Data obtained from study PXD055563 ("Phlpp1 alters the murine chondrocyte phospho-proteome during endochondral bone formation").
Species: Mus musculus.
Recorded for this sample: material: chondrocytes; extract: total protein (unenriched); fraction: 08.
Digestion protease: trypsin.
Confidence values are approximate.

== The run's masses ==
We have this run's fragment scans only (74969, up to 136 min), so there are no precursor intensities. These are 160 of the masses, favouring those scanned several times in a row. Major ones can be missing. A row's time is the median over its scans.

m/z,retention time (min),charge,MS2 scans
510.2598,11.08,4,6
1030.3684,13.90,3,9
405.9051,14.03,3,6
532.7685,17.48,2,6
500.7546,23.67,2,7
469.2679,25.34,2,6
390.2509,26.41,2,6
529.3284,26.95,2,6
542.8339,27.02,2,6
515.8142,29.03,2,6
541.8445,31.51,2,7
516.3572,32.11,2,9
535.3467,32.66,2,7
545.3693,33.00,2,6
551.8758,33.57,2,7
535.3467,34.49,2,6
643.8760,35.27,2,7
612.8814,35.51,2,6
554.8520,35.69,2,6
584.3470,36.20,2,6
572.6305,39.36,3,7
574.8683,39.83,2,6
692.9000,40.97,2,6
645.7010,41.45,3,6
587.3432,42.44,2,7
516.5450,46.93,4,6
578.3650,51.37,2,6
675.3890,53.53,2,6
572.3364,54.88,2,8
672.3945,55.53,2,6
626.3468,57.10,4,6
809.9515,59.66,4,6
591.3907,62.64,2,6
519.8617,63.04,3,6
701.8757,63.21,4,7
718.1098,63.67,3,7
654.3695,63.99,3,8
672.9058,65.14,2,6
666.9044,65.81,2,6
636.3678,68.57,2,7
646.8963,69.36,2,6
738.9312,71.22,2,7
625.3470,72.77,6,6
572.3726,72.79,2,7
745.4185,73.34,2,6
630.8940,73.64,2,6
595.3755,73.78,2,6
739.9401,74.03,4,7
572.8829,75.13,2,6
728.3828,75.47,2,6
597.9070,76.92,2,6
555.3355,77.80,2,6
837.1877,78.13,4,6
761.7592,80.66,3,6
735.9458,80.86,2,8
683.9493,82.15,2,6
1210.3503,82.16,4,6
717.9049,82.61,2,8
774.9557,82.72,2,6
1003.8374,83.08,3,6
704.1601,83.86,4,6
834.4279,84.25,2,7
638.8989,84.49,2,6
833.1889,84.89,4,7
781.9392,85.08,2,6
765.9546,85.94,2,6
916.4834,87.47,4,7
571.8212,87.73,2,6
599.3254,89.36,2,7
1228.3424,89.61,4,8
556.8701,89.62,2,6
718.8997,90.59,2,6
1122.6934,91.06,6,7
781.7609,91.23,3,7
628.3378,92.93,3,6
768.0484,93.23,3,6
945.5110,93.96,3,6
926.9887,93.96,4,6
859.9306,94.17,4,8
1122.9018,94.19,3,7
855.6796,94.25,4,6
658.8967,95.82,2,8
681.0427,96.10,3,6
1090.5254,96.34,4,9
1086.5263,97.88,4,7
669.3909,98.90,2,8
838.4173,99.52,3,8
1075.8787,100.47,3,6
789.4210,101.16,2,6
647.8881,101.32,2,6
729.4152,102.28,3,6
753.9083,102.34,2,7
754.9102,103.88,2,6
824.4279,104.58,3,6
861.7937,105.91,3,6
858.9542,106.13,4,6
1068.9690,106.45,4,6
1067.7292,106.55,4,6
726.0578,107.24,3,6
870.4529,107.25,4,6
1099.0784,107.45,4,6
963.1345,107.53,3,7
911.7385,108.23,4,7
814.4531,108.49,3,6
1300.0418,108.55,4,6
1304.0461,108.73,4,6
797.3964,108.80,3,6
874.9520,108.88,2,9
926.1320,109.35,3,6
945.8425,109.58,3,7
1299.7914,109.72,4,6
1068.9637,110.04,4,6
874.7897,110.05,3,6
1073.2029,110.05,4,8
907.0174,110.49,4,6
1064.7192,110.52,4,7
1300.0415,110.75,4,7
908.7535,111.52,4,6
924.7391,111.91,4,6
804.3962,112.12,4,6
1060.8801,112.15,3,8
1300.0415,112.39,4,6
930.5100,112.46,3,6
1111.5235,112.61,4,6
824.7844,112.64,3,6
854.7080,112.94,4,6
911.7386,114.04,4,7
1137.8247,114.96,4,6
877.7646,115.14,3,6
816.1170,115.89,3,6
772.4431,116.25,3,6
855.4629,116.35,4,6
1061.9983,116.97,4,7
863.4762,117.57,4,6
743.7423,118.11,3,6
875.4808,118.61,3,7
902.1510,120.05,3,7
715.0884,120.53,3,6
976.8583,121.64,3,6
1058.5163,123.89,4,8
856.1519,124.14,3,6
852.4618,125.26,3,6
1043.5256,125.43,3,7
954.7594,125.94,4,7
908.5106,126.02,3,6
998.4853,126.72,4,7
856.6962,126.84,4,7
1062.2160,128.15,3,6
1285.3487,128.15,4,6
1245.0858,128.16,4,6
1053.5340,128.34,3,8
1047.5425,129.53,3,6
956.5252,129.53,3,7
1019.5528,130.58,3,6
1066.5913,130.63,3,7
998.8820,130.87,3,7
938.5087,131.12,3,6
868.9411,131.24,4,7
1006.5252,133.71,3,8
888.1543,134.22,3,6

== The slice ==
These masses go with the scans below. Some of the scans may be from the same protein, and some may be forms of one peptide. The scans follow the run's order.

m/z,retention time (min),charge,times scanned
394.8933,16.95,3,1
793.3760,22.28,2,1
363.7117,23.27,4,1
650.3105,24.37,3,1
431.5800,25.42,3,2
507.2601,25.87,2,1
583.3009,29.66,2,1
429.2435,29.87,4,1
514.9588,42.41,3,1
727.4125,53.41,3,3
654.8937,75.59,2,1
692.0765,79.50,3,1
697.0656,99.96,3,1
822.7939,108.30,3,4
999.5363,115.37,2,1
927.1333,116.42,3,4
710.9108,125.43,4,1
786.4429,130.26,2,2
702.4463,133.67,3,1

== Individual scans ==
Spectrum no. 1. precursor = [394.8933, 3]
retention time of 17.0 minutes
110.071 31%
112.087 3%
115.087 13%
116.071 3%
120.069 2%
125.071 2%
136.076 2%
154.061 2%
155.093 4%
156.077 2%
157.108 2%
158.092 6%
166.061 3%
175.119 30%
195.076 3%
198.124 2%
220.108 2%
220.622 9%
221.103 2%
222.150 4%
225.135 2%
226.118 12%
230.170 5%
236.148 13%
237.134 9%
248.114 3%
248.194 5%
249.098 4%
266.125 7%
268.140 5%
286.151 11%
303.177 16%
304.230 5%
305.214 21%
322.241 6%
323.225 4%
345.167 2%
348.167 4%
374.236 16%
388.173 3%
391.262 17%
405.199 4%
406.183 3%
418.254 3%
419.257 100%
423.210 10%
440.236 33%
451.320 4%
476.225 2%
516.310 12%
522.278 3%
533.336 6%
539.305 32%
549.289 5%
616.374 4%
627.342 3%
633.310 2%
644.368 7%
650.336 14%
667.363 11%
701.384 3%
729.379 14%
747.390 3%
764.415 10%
Peptide candidates:
  (tmtpro)-NPQVHQR - firm
Fragment matches: 110.071 (imm(H)); 112.087 (imm(R-NH3)); 157.108 (y1-H2O); 158.092 (y1-NH3); 175.119 (y1); 198.124 (PQ-CO internal); 220.622 (y3++); 226.118 (PQ internal); 237.134 (VH internal); 266.125 (HQ internal); 286.151 (y2-NH3); 303.177 (y2); 305.214 (whole tag); 391.262 (a1); 419.257 (b1); 423.210 (y3-NH3); 440.236 (y3); 516.310 (b2); 522.278 (y4-NH3); 539.305 (y4); 616.374 (a3); 627.342 (b3-NH3); 644.368 (b3); 650.336 (y5-NH3); 667.363 (y5); 747.390 (y6-NH3); 764.415 (y6)

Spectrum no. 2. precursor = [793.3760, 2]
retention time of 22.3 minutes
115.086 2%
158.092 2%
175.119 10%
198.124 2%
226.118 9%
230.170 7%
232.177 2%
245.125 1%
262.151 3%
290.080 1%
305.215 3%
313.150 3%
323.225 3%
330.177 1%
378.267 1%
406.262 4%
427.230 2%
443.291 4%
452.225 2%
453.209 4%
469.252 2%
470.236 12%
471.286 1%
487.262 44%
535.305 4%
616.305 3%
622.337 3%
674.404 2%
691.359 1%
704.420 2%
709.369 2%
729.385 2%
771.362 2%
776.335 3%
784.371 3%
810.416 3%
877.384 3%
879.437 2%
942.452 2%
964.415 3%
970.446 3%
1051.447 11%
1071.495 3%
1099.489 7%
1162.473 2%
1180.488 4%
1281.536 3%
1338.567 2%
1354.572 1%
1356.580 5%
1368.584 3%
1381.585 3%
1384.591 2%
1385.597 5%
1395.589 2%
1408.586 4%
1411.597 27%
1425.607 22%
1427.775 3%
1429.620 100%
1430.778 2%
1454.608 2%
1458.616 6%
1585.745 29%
Peptide candidates:
  (tmtpro)-TESSTC(cam)EPQSR - firm
Fragment matches: 158.092 (y1-NH3); 175.119 (y1); 245.125 (y2-NH3); 262.151 (y2); 305.215 (whole tag); 313.150 (PQS internal); 378.267 (a1); 406.262 (b1); 469.252 (y4-H2O); 470.236 (y4-NH3); 487.262 (y4); 535.305 (b2); 616.305 (y5); 622.337 (b3); 691.359 (b4-H2O); 709.369 (b4); 776.335 (y6); 784.371 (p-H2O++); 810.416 (b5); 877.384 (y7); 942.452 (a6); 964.415 (y8); 970.446 (b6); 1051.447 (y9); 1071.495 (a7); 1099.489 (b7); 1162.473 (y10-H2O); 1180.488 (y10); 1585.745 (p)

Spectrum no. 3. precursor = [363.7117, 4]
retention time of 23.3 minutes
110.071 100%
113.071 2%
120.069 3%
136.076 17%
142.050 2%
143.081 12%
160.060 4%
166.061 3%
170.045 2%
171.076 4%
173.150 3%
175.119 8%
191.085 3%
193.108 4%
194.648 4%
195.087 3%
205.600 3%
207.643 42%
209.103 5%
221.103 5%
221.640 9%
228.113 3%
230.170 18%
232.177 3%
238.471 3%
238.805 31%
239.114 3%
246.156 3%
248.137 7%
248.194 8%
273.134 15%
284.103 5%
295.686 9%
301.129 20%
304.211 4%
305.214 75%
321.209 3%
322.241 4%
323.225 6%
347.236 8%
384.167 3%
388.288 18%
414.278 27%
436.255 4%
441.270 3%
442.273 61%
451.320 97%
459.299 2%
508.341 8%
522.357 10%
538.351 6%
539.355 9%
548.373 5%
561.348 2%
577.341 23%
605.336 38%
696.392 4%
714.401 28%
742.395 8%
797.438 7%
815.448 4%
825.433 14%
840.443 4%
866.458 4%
Peptide candidates:
  (tmtpro)-HYHTSAK(tmtpro) - good
Fragment matches: 110.071 (imm(H)); 136.076 (imm(Y)); 221.103 (HT-H2O internal); 221.640 (b1++); 239.114 (HT internal); 248.137 (b3+++); 273.134 (YH-CO internal); 301.129 (YH internal); 305.214 (whole tag); 414.278 (a1); 442.273 (b1); 451.320 (y1); 522.357 (y2); 577.341 (a2); 605.336 (b2); 714.401 (a3); 742.395 (b3); 825.433 (b4-H2O)

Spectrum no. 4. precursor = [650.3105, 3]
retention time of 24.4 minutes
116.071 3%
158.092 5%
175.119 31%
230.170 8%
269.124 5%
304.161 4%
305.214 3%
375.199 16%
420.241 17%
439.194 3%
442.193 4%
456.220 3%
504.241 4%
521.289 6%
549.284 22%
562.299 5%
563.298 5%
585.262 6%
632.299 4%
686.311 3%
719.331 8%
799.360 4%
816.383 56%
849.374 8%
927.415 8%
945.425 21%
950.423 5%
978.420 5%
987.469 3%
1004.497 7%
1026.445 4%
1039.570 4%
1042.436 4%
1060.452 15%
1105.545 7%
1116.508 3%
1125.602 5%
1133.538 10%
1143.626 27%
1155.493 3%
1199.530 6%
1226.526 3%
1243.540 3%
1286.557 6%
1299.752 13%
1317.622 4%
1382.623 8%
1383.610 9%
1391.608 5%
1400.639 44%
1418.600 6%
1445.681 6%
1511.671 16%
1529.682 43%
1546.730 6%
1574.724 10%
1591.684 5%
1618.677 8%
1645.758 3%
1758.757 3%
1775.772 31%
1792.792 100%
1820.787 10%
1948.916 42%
Peptide candidates:
  (tmtpro)-DEPSRDEPSQEAER - firm
Fragment matches: 158.092 (y1-NH3); 175.119 (y1); 304.161 (y2); 305.214 (whole tag); 375.199 (y3); 420.241 (b1); 442.193 (EPSQ internal); 456.220 (PSRD internal); 504.241 (y4); 521.289 (a2); 549.284 (b2); 585.262 (PSRDE internal); 632.299 (y5); 719.331 (y6); 799.360 (y7-NH3); 816.383 (y7); 927.415 (y8-H2O); 945.425 (y8); 987.469 (b6-NH3); 1004.497 (b6); 1042.436 (y9-H2O); 1060.452 (y9); 1105.545 (a7); 1116.508 (b7-NH3); 1133.538 (b7); 1199.530 (y10-NH3); 1286.557 (y11-NH3); 1317.622 (b9); 1382.623 (y12-H2O); 1383.610 (y12-NH3); 1400.639 (y12); 1445.681 (b10); 1511.671 (y13-H2O); 1529.682 (y13); 1546.730 (a11); 1574.724 (b11); 1645.758 (b12); 1948.916 (p)

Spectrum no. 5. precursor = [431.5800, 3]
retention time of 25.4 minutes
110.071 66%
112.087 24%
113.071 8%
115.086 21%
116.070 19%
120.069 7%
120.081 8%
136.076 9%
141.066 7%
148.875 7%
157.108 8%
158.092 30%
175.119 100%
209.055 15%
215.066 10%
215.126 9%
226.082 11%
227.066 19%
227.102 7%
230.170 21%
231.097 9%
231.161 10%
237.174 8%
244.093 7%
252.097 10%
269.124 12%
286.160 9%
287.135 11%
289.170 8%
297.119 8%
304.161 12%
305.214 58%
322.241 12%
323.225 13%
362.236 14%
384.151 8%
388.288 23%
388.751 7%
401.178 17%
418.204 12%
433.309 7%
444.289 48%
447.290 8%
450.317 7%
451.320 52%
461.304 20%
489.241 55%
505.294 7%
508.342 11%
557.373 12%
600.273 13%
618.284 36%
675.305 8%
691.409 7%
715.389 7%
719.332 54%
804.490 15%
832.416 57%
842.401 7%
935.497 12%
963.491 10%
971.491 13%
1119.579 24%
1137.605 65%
Peptide candidates:
  (tmtpro)-RLTEANER - firm
Fragment matches: 112.087 (imm(R-NH3)); 157.108 (y1-H2O); 158.092 (y1-NH3); 175.119 (y1); 231.161 (b1++); 287.135 (y2-NH3); 304.161 (y2); 305.214 (whole tag); 401.178 (y3-NH3); 418.204 (y3); 489.241 (y4); 557.373 (b2-NH3); 600.273 (y5-H2O); 618.284 (y5); 719.332 (y6); 804.490 (b4); 832.416 (y7)

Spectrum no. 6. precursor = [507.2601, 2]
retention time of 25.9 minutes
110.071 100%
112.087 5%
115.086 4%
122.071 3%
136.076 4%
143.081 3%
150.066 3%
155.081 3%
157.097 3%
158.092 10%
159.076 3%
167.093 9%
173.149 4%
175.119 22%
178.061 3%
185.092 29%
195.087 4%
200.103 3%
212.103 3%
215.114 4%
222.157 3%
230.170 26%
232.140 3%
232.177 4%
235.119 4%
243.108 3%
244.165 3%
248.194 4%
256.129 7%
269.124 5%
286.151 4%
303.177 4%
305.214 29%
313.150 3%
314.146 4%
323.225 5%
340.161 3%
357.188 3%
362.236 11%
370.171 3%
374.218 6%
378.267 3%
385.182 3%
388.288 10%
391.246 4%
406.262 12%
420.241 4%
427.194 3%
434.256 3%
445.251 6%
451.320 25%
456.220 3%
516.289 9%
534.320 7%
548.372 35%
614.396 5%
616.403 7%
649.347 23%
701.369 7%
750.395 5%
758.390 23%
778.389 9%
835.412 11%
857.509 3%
Peptide candidates:
  (ac)-AAAGGGAAAAAGR - firm
Fragment matches: 112.087 (imm(R-NH3)); 157.097 (a2); 158.092 (y1-NH3); 175.119 (y1); 185.092 (b2); 200.103 (AAG internal); 215.114 (y2-NH3); 232.140 (y2); 243.108 (AGGG internal); 256.129 (b3); 286.151 (y3-NH3); 303.177 (y3); 313.150 (b4); 357.188 (y4-NH3); 370.171 (b5); 374.218 (y4); 427.194 (b6); 445.251 (y5); 516.289 (y6); 701.369 (y9); 758.390 (y10)

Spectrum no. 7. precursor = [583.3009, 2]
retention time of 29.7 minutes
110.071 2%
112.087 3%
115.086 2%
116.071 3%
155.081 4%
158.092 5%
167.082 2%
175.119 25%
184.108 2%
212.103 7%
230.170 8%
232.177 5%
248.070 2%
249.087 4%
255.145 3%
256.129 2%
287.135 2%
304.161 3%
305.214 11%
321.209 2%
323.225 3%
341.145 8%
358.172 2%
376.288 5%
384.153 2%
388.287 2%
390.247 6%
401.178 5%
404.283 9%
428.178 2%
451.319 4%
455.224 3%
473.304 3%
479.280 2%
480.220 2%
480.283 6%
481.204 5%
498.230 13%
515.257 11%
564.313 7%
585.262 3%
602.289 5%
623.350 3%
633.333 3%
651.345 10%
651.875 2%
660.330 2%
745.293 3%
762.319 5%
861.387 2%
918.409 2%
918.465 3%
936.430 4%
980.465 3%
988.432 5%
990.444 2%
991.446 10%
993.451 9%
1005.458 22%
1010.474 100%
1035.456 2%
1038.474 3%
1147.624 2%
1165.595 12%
Peptide candidates:
  (tmtpro)-VC(cam)SPNER - firm
Fragment matches: 112.087 (imm(R-NH3)); 158.092 (y1-NH3); 175.119 (y1); 287.135 (y2-NH3); 304.161 (y2); 305.214 (whole tag); 341.145 (PNE internal); 376.288 (a1); 401.178 (y3-NH3); 404.283 (b1); 428.178 (SPNE internal); 498.230 (y4-NH3); 515.257 (y4); 564.313 (b2); 585.262 (y5-NH3); 602.289 (y5); 623.350 (a3); 633.333 (b3-H2O); 651.345 (b3); 745.293 (y6-NH3); 762.319 (y6); 1165.595 (p)

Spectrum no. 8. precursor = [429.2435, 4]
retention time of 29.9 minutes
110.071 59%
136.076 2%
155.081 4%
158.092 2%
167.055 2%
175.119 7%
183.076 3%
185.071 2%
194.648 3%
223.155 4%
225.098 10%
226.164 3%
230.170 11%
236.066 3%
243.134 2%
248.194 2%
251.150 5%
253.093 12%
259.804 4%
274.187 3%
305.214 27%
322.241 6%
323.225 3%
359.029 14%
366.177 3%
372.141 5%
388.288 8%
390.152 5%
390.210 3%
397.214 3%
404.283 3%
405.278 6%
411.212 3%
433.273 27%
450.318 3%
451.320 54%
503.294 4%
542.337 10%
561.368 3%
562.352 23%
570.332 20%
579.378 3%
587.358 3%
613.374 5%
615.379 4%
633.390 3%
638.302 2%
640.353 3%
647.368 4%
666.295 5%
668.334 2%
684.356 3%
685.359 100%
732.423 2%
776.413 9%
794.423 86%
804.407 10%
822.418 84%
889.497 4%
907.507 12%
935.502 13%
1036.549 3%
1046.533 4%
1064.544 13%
Peptide candidates:
  (tmtpro)-QHDHLEAQK(tmtpro) - firm
Fragment matches: 110.071 (imm(H)); 223.155 (HL-CO internal); 225.098 (HD-CO internal); 226.164 (y1++); 243.134 (LE internal); 251.150 (HL internal); 253.093 (HD internal); 305.214 (whole tag); 366.177 (DHL internal); 390.152 (HDH internal); 405.278 (a1); 433.273 (b1); 451.320 (y1); 542.337 (a2); 561.368 (y2-H2O); 562.352 (y2-NH3); 570.332 (b2); 579.378 (y2); 633.390 (y3-NH3); 668.334 (b3-NH3); 685.359 (b3); 794.423 (a4); 804.407 (b4-H2O); 822.418 (b4); 907.507 (a5); 935.502 (b5); 1036.549 (a6); 1046.533 (b6-H2O); 1064.544 (b6)

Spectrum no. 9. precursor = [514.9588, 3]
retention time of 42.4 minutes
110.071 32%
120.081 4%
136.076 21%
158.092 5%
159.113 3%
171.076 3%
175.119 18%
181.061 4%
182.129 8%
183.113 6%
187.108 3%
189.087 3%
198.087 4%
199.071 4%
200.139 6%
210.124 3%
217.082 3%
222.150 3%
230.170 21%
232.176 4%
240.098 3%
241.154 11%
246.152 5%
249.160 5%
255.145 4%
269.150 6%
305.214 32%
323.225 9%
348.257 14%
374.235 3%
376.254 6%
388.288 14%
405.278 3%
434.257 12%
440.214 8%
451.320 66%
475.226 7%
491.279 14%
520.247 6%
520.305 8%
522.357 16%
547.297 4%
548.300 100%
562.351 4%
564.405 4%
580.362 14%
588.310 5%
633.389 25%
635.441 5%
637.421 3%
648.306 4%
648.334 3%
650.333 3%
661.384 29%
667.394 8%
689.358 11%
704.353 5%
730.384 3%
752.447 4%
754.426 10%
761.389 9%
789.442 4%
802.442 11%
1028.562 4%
Peptide candidates:
  (tmtpro)-EGGIQSSEK(tmtpro) - firm
Fragment matches: 305.214 (whole tag); 434.257 (b1); 451.320 (y1); 491.279 (b2); 520.305 (a3); 548.300 (b3); 562.351 (y2-H2O); 580.362 (y2); 633.389 (a4); 661.384 (b4); 667.394 (y3); 754.426 (y4); 789.442 (b5)

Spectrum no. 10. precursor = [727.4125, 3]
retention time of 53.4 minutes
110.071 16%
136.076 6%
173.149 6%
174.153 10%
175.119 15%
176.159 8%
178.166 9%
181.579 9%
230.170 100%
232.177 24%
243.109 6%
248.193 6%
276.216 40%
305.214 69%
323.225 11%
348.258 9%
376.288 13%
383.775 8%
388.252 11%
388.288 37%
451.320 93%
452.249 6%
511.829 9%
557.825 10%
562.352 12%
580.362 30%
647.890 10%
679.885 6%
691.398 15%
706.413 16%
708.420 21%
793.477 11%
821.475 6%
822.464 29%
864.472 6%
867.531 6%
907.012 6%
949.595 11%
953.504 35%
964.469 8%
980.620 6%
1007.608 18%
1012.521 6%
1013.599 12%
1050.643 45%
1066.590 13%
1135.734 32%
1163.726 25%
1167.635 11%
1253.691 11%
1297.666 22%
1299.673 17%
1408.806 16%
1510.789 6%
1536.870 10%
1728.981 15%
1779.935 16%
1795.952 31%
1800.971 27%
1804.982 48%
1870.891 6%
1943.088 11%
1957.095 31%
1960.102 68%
Peptide candidates:
  (tmtpro)-M(ox)K(tmtpro)ETIMNQEK(tmtpro) - firm
Fragment matches: 305.214 (whole tag); 451.320 (y1); 452.249 (b1); 557.825 (b4++); 562.352 (y2-H2O); 580.362 (y2); 679.885 (b6++); 691.398 (y3-NH3); 708.420 (y3); 822.464 (y4); 867.531 (b2-NH3); 949.595 (b3-CH4SO); 953.504 (y5); 1013.599 (b3); 1050.643 (b4-CH4SO); 1066.590 (y6); 1163.726 (b5-CH4SO); 1167.635 (y7); 1408.806 (b7-CH4SO); 1536.870 (b8-CH4SO); 1728.981 (y9)

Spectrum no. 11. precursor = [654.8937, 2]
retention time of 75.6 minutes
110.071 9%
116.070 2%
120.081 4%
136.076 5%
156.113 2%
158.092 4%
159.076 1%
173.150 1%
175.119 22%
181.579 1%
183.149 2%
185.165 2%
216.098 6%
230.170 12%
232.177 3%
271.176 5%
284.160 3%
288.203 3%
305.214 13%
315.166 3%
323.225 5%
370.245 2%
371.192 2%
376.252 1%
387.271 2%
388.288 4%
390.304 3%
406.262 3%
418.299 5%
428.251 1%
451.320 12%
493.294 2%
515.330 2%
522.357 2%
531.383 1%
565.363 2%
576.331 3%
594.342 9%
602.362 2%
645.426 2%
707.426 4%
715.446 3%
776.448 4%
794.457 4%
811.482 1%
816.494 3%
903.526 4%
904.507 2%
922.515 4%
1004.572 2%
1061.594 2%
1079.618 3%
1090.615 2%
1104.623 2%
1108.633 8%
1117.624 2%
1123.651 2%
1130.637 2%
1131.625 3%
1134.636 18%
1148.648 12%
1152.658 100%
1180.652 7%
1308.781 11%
Peptide candidates:
  (tmtpro)-TSTLSQVLR - firm
Fragment matches: 158.092 (y1-NH3); 175.119 (y1); 271.176 (y2-NH3); 288.203 (y2); 305.214 (whole tag); 315.166 (SQV internal); 370.245 (y3-NH3); 387.271 (y3); 406.262 (b1); 428.251 (LSQV internal); 493.294 (b2); 515.330 (y4); 576.331 (b3-H2O); 594.342 (b3); 602.362 (y5); 707.426 (b4); 715.446 (y6); 776.448 (b5-H2O); 794.457 (b5); 816.494 (y7); 903.526 (y8); 904.507 (b6-H2O); 922.515 (b6); 1308.781 (p)

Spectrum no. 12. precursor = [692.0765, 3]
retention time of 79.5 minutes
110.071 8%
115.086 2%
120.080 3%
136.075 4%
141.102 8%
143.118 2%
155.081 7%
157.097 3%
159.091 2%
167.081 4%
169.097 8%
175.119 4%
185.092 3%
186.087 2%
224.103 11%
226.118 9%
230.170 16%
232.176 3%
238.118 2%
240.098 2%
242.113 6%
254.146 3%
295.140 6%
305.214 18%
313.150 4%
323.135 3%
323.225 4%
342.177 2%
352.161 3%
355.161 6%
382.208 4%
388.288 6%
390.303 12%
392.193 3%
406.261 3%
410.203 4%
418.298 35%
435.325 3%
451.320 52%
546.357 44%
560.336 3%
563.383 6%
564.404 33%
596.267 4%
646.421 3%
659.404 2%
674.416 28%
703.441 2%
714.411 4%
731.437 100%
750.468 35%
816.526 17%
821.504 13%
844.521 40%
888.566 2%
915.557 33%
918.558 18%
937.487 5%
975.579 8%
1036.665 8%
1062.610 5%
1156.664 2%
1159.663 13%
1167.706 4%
Peptide candidates:
  (tmtpro)-LQQGIAPSGPAGELK(tmtpro) - firm
Fragment matches: 141.102 (AP-CO internal); 155.081 (GP internal); 157.097 (PS-CO internal); 167.081 (PS-H2O internal); 169.097 (AP internal); 185.092 (PS internal); 186.087 (QG internal); 224.103 (PSG-H2O internal); 226.118 (GPA internal); 242.113 (PSG internal); 305.214 (whole tag); 313.150 (APSG internal); 355.161 (PAGE internal); 390.303 (a1); 410.203 (PSGPA internal); 418.298 (b1); 451.320 (y1); 546.357 (b2); 564.404 (y2); 646.421 (a3); 674.416 (b3); 703.441 (a4); 714.411 (b4-NH3); 731.437 (b4); 750.468 (y4); 816.526 (a5); 821.504 (y5); 844.521 (b5); 915.557 (b6); 918.558 (y6); 975.579 (y7); 1062.610 (y8); 1156.664 (b9); 1159.663 (y9)

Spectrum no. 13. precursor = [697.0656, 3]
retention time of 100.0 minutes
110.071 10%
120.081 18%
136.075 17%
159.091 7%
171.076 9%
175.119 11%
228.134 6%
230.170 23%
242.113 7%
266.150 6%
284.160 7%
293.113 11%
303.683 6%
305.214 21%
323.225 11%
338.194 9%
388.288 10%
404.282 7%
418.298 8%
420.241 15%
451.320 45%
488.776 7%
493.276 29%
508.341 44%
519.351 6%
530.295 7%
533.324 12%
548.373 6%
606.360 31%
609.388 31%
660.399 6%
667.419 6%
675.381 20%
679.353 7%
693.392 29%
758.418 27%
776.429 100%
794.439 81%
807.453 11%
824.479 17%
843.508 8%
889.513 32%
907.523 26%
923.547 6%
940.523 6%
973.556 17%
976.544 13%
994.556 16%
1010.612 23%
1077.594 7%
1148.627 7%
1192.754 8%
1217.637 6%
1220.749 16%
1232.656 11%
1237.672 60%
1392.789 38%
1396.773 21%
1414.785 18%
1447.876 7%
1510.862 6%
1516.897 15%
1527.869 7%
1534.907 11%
Peptide candidates:
  (tmtpro)-GMLSTISTAVQSTGK(tmtpro) - firm
Fragment matches: 228.134 (VQ internal); 305.214 (whole tag); 451.320 (y1); 493.276 (b2); 508.341 (y2); 606.360 (b3); 609.388 (y3); 675.381 (b4-H2O); 693.392 (b4); 776.429 (b5-H2O); 794.439 (b5); 807.453 (y5-NH3); 824.479 (y5); 889.513 (b6-H2O); 907.523 (b6); 923.547 (y6); 976.544 (b7-H2O); 994.556 (b7); 1077.594 (b8-H2O); 1148.627 (b9-H2O)

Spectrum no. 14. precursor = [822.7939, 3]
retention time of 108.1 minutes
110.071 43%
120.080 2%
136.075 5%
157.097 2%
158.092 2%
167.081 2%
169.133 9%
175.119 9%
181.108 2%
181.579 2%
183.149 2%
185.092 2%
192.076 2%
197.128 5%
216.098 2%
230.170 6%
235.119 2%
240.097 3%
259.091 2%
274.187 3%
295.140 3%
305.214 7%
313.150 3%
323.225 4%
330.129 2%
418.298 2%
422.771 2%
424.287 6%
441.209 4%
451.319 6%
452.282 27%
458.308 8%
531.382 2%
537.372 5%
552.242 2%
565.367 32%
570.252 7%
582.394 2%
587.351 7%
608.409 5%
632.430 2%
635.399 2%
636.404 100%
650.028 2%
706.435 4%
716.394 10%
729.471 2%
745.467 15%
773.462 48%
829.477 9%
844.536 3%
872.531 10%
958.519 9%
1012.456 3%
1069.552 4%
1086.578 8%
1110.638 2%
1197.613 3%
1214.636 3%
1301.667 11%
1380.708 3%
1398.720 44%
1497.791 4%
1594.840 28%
Peptide candidates:
  (tmtpro)-FIAHVPVPSQQEIEEALVR - firm
Fragment matches: 110.071 (imm(H)); 120.080 (imm(F)); 157.097 (PS-CO internal); 158.092 (y1-NH3); 167.081 (PS-H2O internal); 169.133 (VP-CO internal); 175.119 (y1); 185.092 (PS internal); 197.128 (VP internal); 216.098 (SQ internal); 259.091 (EE internal); 274.187 (y2); 295.140 (PSQ-H2O internal); 305.214 (whole tag); 313.150 (PSQ internal); 330.129 (EEA internal); 424.287 (a1); 441.209 (PSQQ internal); 452.282 (b1); 458.308 (y4); 537.372 (a2); 565.367 (b2); 570.252 (PSQQE internal); 587.351 (y5); 608.409 (a3); 636.404 (b3); 716.394 (y6); 745.467 (a4); 773.462 (b4); 829.477 (y7); 844.536 (a5); 872.531 (b5); 958.519 (y8); 1069.552 (y9-NH3); 1086.578 (y9); 1197.613 (y10-NH3); 1214.636 (y10); 1301.667 (y11); 1380.708 (y12-H2O); 1398.720 (y12); 1497.791 (y13); 1594.840 (y14)

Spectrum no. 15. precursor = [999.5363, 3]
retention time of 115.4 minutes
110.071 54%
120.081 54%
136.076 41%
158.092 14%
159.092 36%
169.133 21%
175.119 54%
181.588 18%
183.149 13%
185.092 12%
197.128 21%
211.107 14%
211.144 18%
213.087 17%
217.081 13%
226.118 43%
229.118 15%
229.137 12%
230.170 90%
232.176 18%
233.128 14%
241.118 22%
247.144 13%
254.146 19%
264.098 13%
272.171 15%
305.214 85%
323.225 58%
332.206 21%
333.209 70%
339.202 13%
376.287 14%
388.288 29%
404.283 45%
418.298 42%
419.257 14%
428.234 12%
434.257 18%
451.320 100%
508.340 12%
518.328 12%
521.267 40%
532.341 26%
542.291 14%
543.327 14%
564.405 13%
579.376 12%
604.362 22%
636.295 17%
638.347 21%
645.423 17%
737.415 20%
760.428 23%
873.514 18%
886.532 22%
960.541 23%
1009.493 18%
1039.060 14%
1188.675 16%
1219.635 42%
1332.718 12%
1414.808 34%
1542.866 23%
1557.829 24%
Peptide candidates:
  (tmtpro)-NVNQLSPDGPLPQLPLPYIN(deam)SSATR - firm
Fragment matches: 136.076 (imm(Y)); 158.092 (y1-NH3); 175.119 (y1); 305.214 (whole tag); 339.202 (LPQ internal); 419.257 (b1); 518.328 (b2); 521.267 (y5); 636.295 (y6); 760.428 (b4); 873.514 (b5); 960.541 (b6); 1009.493 (y9); 1219.635 (y11); 1332.718 (y12); 1557.829 (y14)

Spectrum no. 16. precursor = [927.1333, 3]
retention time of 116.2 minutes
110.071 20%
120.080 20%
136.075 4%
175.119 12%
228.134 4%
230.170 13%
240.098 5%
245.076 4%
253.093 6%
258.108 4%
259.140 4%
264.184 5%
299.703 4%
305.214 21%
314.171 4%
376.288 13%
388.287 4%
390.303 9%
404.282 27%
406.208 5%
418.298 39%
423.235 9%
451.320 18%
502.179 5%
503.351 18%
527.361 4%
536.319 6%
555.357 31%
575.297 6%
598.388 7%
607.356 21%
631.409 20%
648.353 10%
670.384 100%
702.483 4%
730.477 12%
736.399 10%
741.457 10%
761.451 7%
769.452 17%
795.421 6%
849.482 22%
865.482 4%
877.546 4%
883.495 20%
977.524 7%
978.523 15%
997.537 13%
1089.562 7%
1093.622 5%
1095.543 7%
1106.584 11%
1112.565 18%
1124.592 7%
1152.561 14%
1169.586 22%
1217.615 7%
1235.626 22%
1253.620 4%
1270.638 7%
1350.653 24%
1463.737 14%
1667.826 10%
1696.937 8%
Peptide candidates:
  (tmtpro)-LHDVNNDGFLDEQELEALFTR - firm
Fragment matches: 110.071 (imm(H)); 120.080 (imm(F)); 175.119 (y1); 240.098 (EQ-H2O internal); 245.076 (DE internal); 253.093 (HD internal); 258.108 (EQ internal); 259.140 (y2-NH3); 305.214 (whole tag); 314.171 (LEA internal); 390.303 (a1); 406.208 (y3-NH3); 418.298 (b1); 423.235 (y3); 502.179 (DEQE internal); 527.361 (a2); 536.319 (y4); 555.357 (b2); 607.356 (y5); 670.384 (b3); 736.399 (y6); 741.457 (a4); 769.452 (b4); 849.482 (y7); 865.482 (b5-H2O); 883.495 (b5); 978.523 (y8); 997.537 (b6); 1089.562 (y9-NH3); 1095.543 (b7-NH3); 1106.584 (y9); 1112.565 (b7); 1152.561 (b8-NH3); 1169.586 (b8); 1217.615 (y10-H2O); 1235.626 (y10); 1350.653 (y11); 1463.737 (y12); 1667.826 (y14)

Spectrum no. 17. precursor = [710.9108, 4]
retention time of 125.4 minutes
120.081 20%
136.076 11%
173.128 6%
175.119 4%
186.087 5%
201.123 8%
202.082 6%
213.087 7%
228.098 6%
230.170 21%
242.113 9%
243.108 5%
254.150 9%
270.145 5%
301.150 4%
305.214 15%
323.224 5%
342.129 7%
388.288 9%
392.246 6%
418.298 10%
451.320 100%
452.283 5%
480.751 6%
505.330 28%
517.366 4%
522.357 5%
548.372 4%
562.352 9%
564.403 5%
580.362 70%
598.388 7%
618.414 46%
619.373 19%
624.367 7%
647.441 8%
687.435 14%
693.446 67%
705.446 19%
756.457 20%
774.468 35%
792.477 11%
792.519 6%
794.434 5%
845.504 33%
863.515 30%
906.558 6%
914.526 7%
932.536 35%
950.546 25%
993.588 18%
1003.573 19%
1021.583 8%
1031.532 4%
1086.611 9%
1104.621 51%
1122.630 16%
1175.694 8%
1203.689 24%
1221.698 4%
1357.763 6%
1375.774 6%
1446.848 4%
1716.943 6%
Peptide candidates:
  (tmtpro)-SLLSSASATVATVGQGISNVIEK(tmtpro) - firm
Fragment matches: 173.128 (LS-CO internal); 186.087 (GQ internal); 201.123 (LS internal); 202.082 (SN internal); 243.108 (GQG internal); 301.150 (SNV internal); 305.214 (whole tag); 392.246 (b1); 451.320 (y1); 505.330 (b2); 562.352 (y2-H2O); 580.362 (y2); 618.414 (b3); 687.435 (b4-H2O); 693.446 (y3); 705.446 (b4); 774.468 (b5-H2O); 792.477 (b5); 792.519 (y4); 845.504 (b6-H2O); 863.515 (b6); 906.558 (y5); 932.536 (b7-H2O); 950.546 (b7); 993.588 (y6); 1003.573 (b8-H2O); 1021.583 (b8); 1104.621 (b9-H2O); 1122.630 (b9); 1203.689 (b10-H2O); 1221.698 (b10); 1375.774 (b12-H2O); 1716.943 (b16-H2O)

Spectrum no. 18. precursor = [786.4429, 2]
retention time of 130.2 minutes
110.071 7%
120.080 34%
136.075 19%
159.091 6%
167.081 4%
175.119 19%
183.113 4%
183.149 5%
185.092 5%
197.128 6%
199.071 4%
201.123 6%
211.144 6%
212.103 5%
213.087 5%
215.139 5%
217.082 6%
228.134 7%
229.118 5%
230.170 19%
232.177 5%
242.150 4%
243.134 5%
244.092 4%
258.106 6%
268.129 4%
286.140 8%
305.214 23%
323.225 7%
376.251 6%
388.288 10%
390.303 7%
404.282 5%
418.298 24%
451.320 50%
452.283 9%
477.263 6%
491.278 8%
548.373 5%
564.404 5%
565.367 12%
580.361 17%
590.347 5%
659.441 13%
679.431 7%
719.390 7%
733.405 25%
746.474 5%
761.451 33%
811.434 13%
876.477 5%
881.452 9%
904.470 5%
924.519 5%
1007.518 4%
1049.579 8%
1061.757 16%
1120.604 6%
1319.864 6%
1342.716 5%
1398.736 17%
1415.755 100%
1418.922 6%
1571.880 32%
Peptide candidates:
  (tmtpro)-FIMDLVSSLSR - firm
Fragment matches: 120.080 (imm(F)); 175.119 (y1); 305.214 (whole tag); 452.283 (b1); 565.367 (b2); 761.451 (y7); 811.434 (b4); 876.477 (y8); 924.519 (b5); 1007.518 (y9); 1120.604 (y10); 1571.880 (p)

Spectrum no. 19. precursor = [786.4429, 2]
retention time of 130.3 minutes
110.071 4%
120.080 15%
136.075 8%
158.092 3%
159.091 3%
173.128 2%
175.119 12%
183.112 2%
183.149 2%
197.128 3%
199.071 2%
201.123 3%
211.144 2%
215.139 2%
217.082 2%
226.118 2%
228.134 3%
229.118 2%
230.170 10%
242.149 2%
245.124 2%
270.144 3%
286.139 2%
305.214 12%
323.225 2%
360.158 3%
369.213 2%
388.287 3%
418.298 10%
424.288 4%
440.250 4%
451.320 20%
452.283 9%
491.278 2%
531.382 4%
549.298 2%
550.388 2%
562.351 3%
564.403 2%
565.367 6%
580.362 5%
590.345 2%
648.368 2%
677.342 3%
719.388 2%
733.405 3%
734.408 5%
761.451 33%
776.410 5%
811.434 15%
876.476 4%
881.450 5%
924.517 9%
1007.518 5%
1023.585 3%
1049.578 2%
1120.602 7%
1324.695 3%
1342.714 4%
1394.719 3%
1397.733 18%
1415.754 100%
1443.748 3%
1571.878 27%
The same precursor as scan 18 and at about the same time. Recurring here: scan 18's b2, b4, b5, y1, y7, y8, y9 and y10.
Peptide candidates:
  (tmtpro)-FIMDLVSSLSR - firm
Fragment matches: 120.080 (imm(F)); 158.092 (y1-NH3); 175.119 (y1); 245.124 (y2-NH3); 305.214 (whole tag); 360.158 (IMD internal); 424.288 (a1); 452.283 (b1); 549.298 (y5); 565.367 (b2); 648.368 (y6); 761.451 (y7); 811.434 (b4); 876.476 (y8); 924.517 (b5); 1007.518 (y9); 1023.585 (b6); 1120.602 (y10); 1571.878 (p)

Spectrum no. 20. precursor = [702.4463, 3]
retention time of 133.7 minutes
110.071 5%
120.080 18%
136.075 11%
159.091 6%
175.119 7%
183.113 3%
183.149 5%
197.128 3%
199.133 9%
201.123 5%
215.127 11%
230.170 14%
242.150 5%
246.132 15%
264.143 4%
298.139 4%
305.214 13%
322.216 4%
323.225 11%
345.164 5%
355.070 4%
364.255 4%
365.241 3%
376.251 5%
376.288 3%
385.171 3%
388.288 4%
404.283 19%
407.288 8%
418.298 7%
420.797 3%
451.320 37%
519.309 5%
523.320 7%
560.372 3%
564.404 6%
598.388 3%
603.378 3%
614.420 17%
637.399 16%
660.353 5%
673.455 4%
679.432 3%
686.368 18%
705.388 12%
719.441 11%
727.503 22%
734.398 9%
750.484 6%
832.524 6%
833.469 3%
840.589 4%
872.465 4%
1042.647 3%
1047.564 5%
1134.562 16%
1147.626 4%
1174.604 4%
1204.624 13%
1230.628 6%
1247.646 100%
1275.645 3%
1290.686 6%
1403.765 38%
Peptide candidates:
  (tmtpro)-VPLLLSDLSLLWK(tmtpro) - firm
Fragment matches: 159.091 (imm(W)); 305.214 (whole tag); 376.288 (a1); 404.283 (b1); 451.320 (y1); 614.420 (b3); 637.399 (y2); 727.503 (b4); 750.484 (y3); 840.589 (b5); 1042.647 (b7)

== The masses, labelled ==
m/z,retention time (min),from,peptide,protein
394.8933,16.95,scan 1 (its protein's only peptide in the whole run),(tmtpro)-NPQVHQR,Pafah2 (rests on one peptide)
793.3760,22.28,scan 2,(tmtpro)-TESSTC(cam)EPQSR,Fam114a2
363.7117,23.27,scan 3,(tmtpro)-HYHTSAK(tmtpro),Rab21
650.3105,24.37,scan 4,(tmtpro)-DEPSRDEPSQEAER,Gemin5
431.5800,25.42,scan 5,(tmtpro)-RLTEANER,Gemin5
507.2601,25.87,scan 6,(ac)-AAAGGGAAAAAGR,Rab21
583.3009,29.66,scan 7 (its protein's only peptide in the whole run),(tmtpro)-VC(cam)SPNER,Rabgap1 (rests on one peptide)
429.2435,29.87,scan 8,(tmtpro)-QHDHLEAQK(tmtpro),Nucb2
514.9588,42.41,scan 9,(tmtpro)-EGGIQSSEK(tmtpro),Trappc8
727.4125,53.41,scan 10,(tmtpro)-M(ox)K(tmtpro)ETIMNQEK(tmtpro),Btf3
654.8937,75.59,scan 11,(tmtpro)-TSTLSQVLR,Fam114a2
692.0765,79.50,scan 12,(tmtpro)-LQQGIAPSGPAGELK(tmtpro),Nucb2
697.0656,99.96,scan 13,(tmtpro)-GMLSTISTAVQSTGK(tmtpro),Fam114a2
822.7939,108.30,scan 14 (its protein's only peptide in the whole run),(tmtpro)-FIAHVPVPSQQEIEEALVR,Isy1 (rests on one peptide)
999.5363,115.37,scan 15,(tmtpro)-NVNQLSPDGPLPQLPLPYIN(deam)SSATR,Trappc8
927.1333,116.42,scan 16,(tmtpro)-LHDVNNDGFLDEQELEALFTR,Nucb2
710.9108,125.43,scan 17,(tmtpro)-SLLSSASATVATVGQGISNVIEK(tmtpro),Fam114a2
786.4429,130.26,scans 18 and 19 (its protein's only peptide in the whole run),(tmtpro)-FIMDLVSSLSR,Mme (rests on one peptide)
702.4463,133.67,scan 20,(tmtpro)-VPLLLSDLSLLWK(tmtpro),Trappc8

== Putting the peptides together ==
- Scans 2, 11, 13 and 17: 4 peptides of Protein FAM114A2 (Fam114a2, Q8VE88). These scans cover residues 88-110, 149-163, 201-209 and 485-495 of its 497 residues.
- Scans 3 and 6: 2 peptides of Ras-related protein Rab-21 (Rab21, P35282). These scans cover residues 2-14 and 156-162 of its 222 residues.
- Scans 4 and 5: 2 peptides of Gem-associated protein 5 (Gemin5, Q8BX17). These scans cover residues 1394-1407 and 1431-1438 of its 1502 residues.
- Scans 8, 12 and 16: 3 peptides of Nucleobindin-2 (Nucb2, P81117). These scans cover residues 252-272, 378-386 and 401-415 of its 420 residues.
- Scans 9, 15 and 20: 3 peptides of Trafficking protein particle complex 8 (Trappc8, A0A286YCX6). These scans cover residues 652-676, 767-779 and 1167-1175 of its 1437 residues.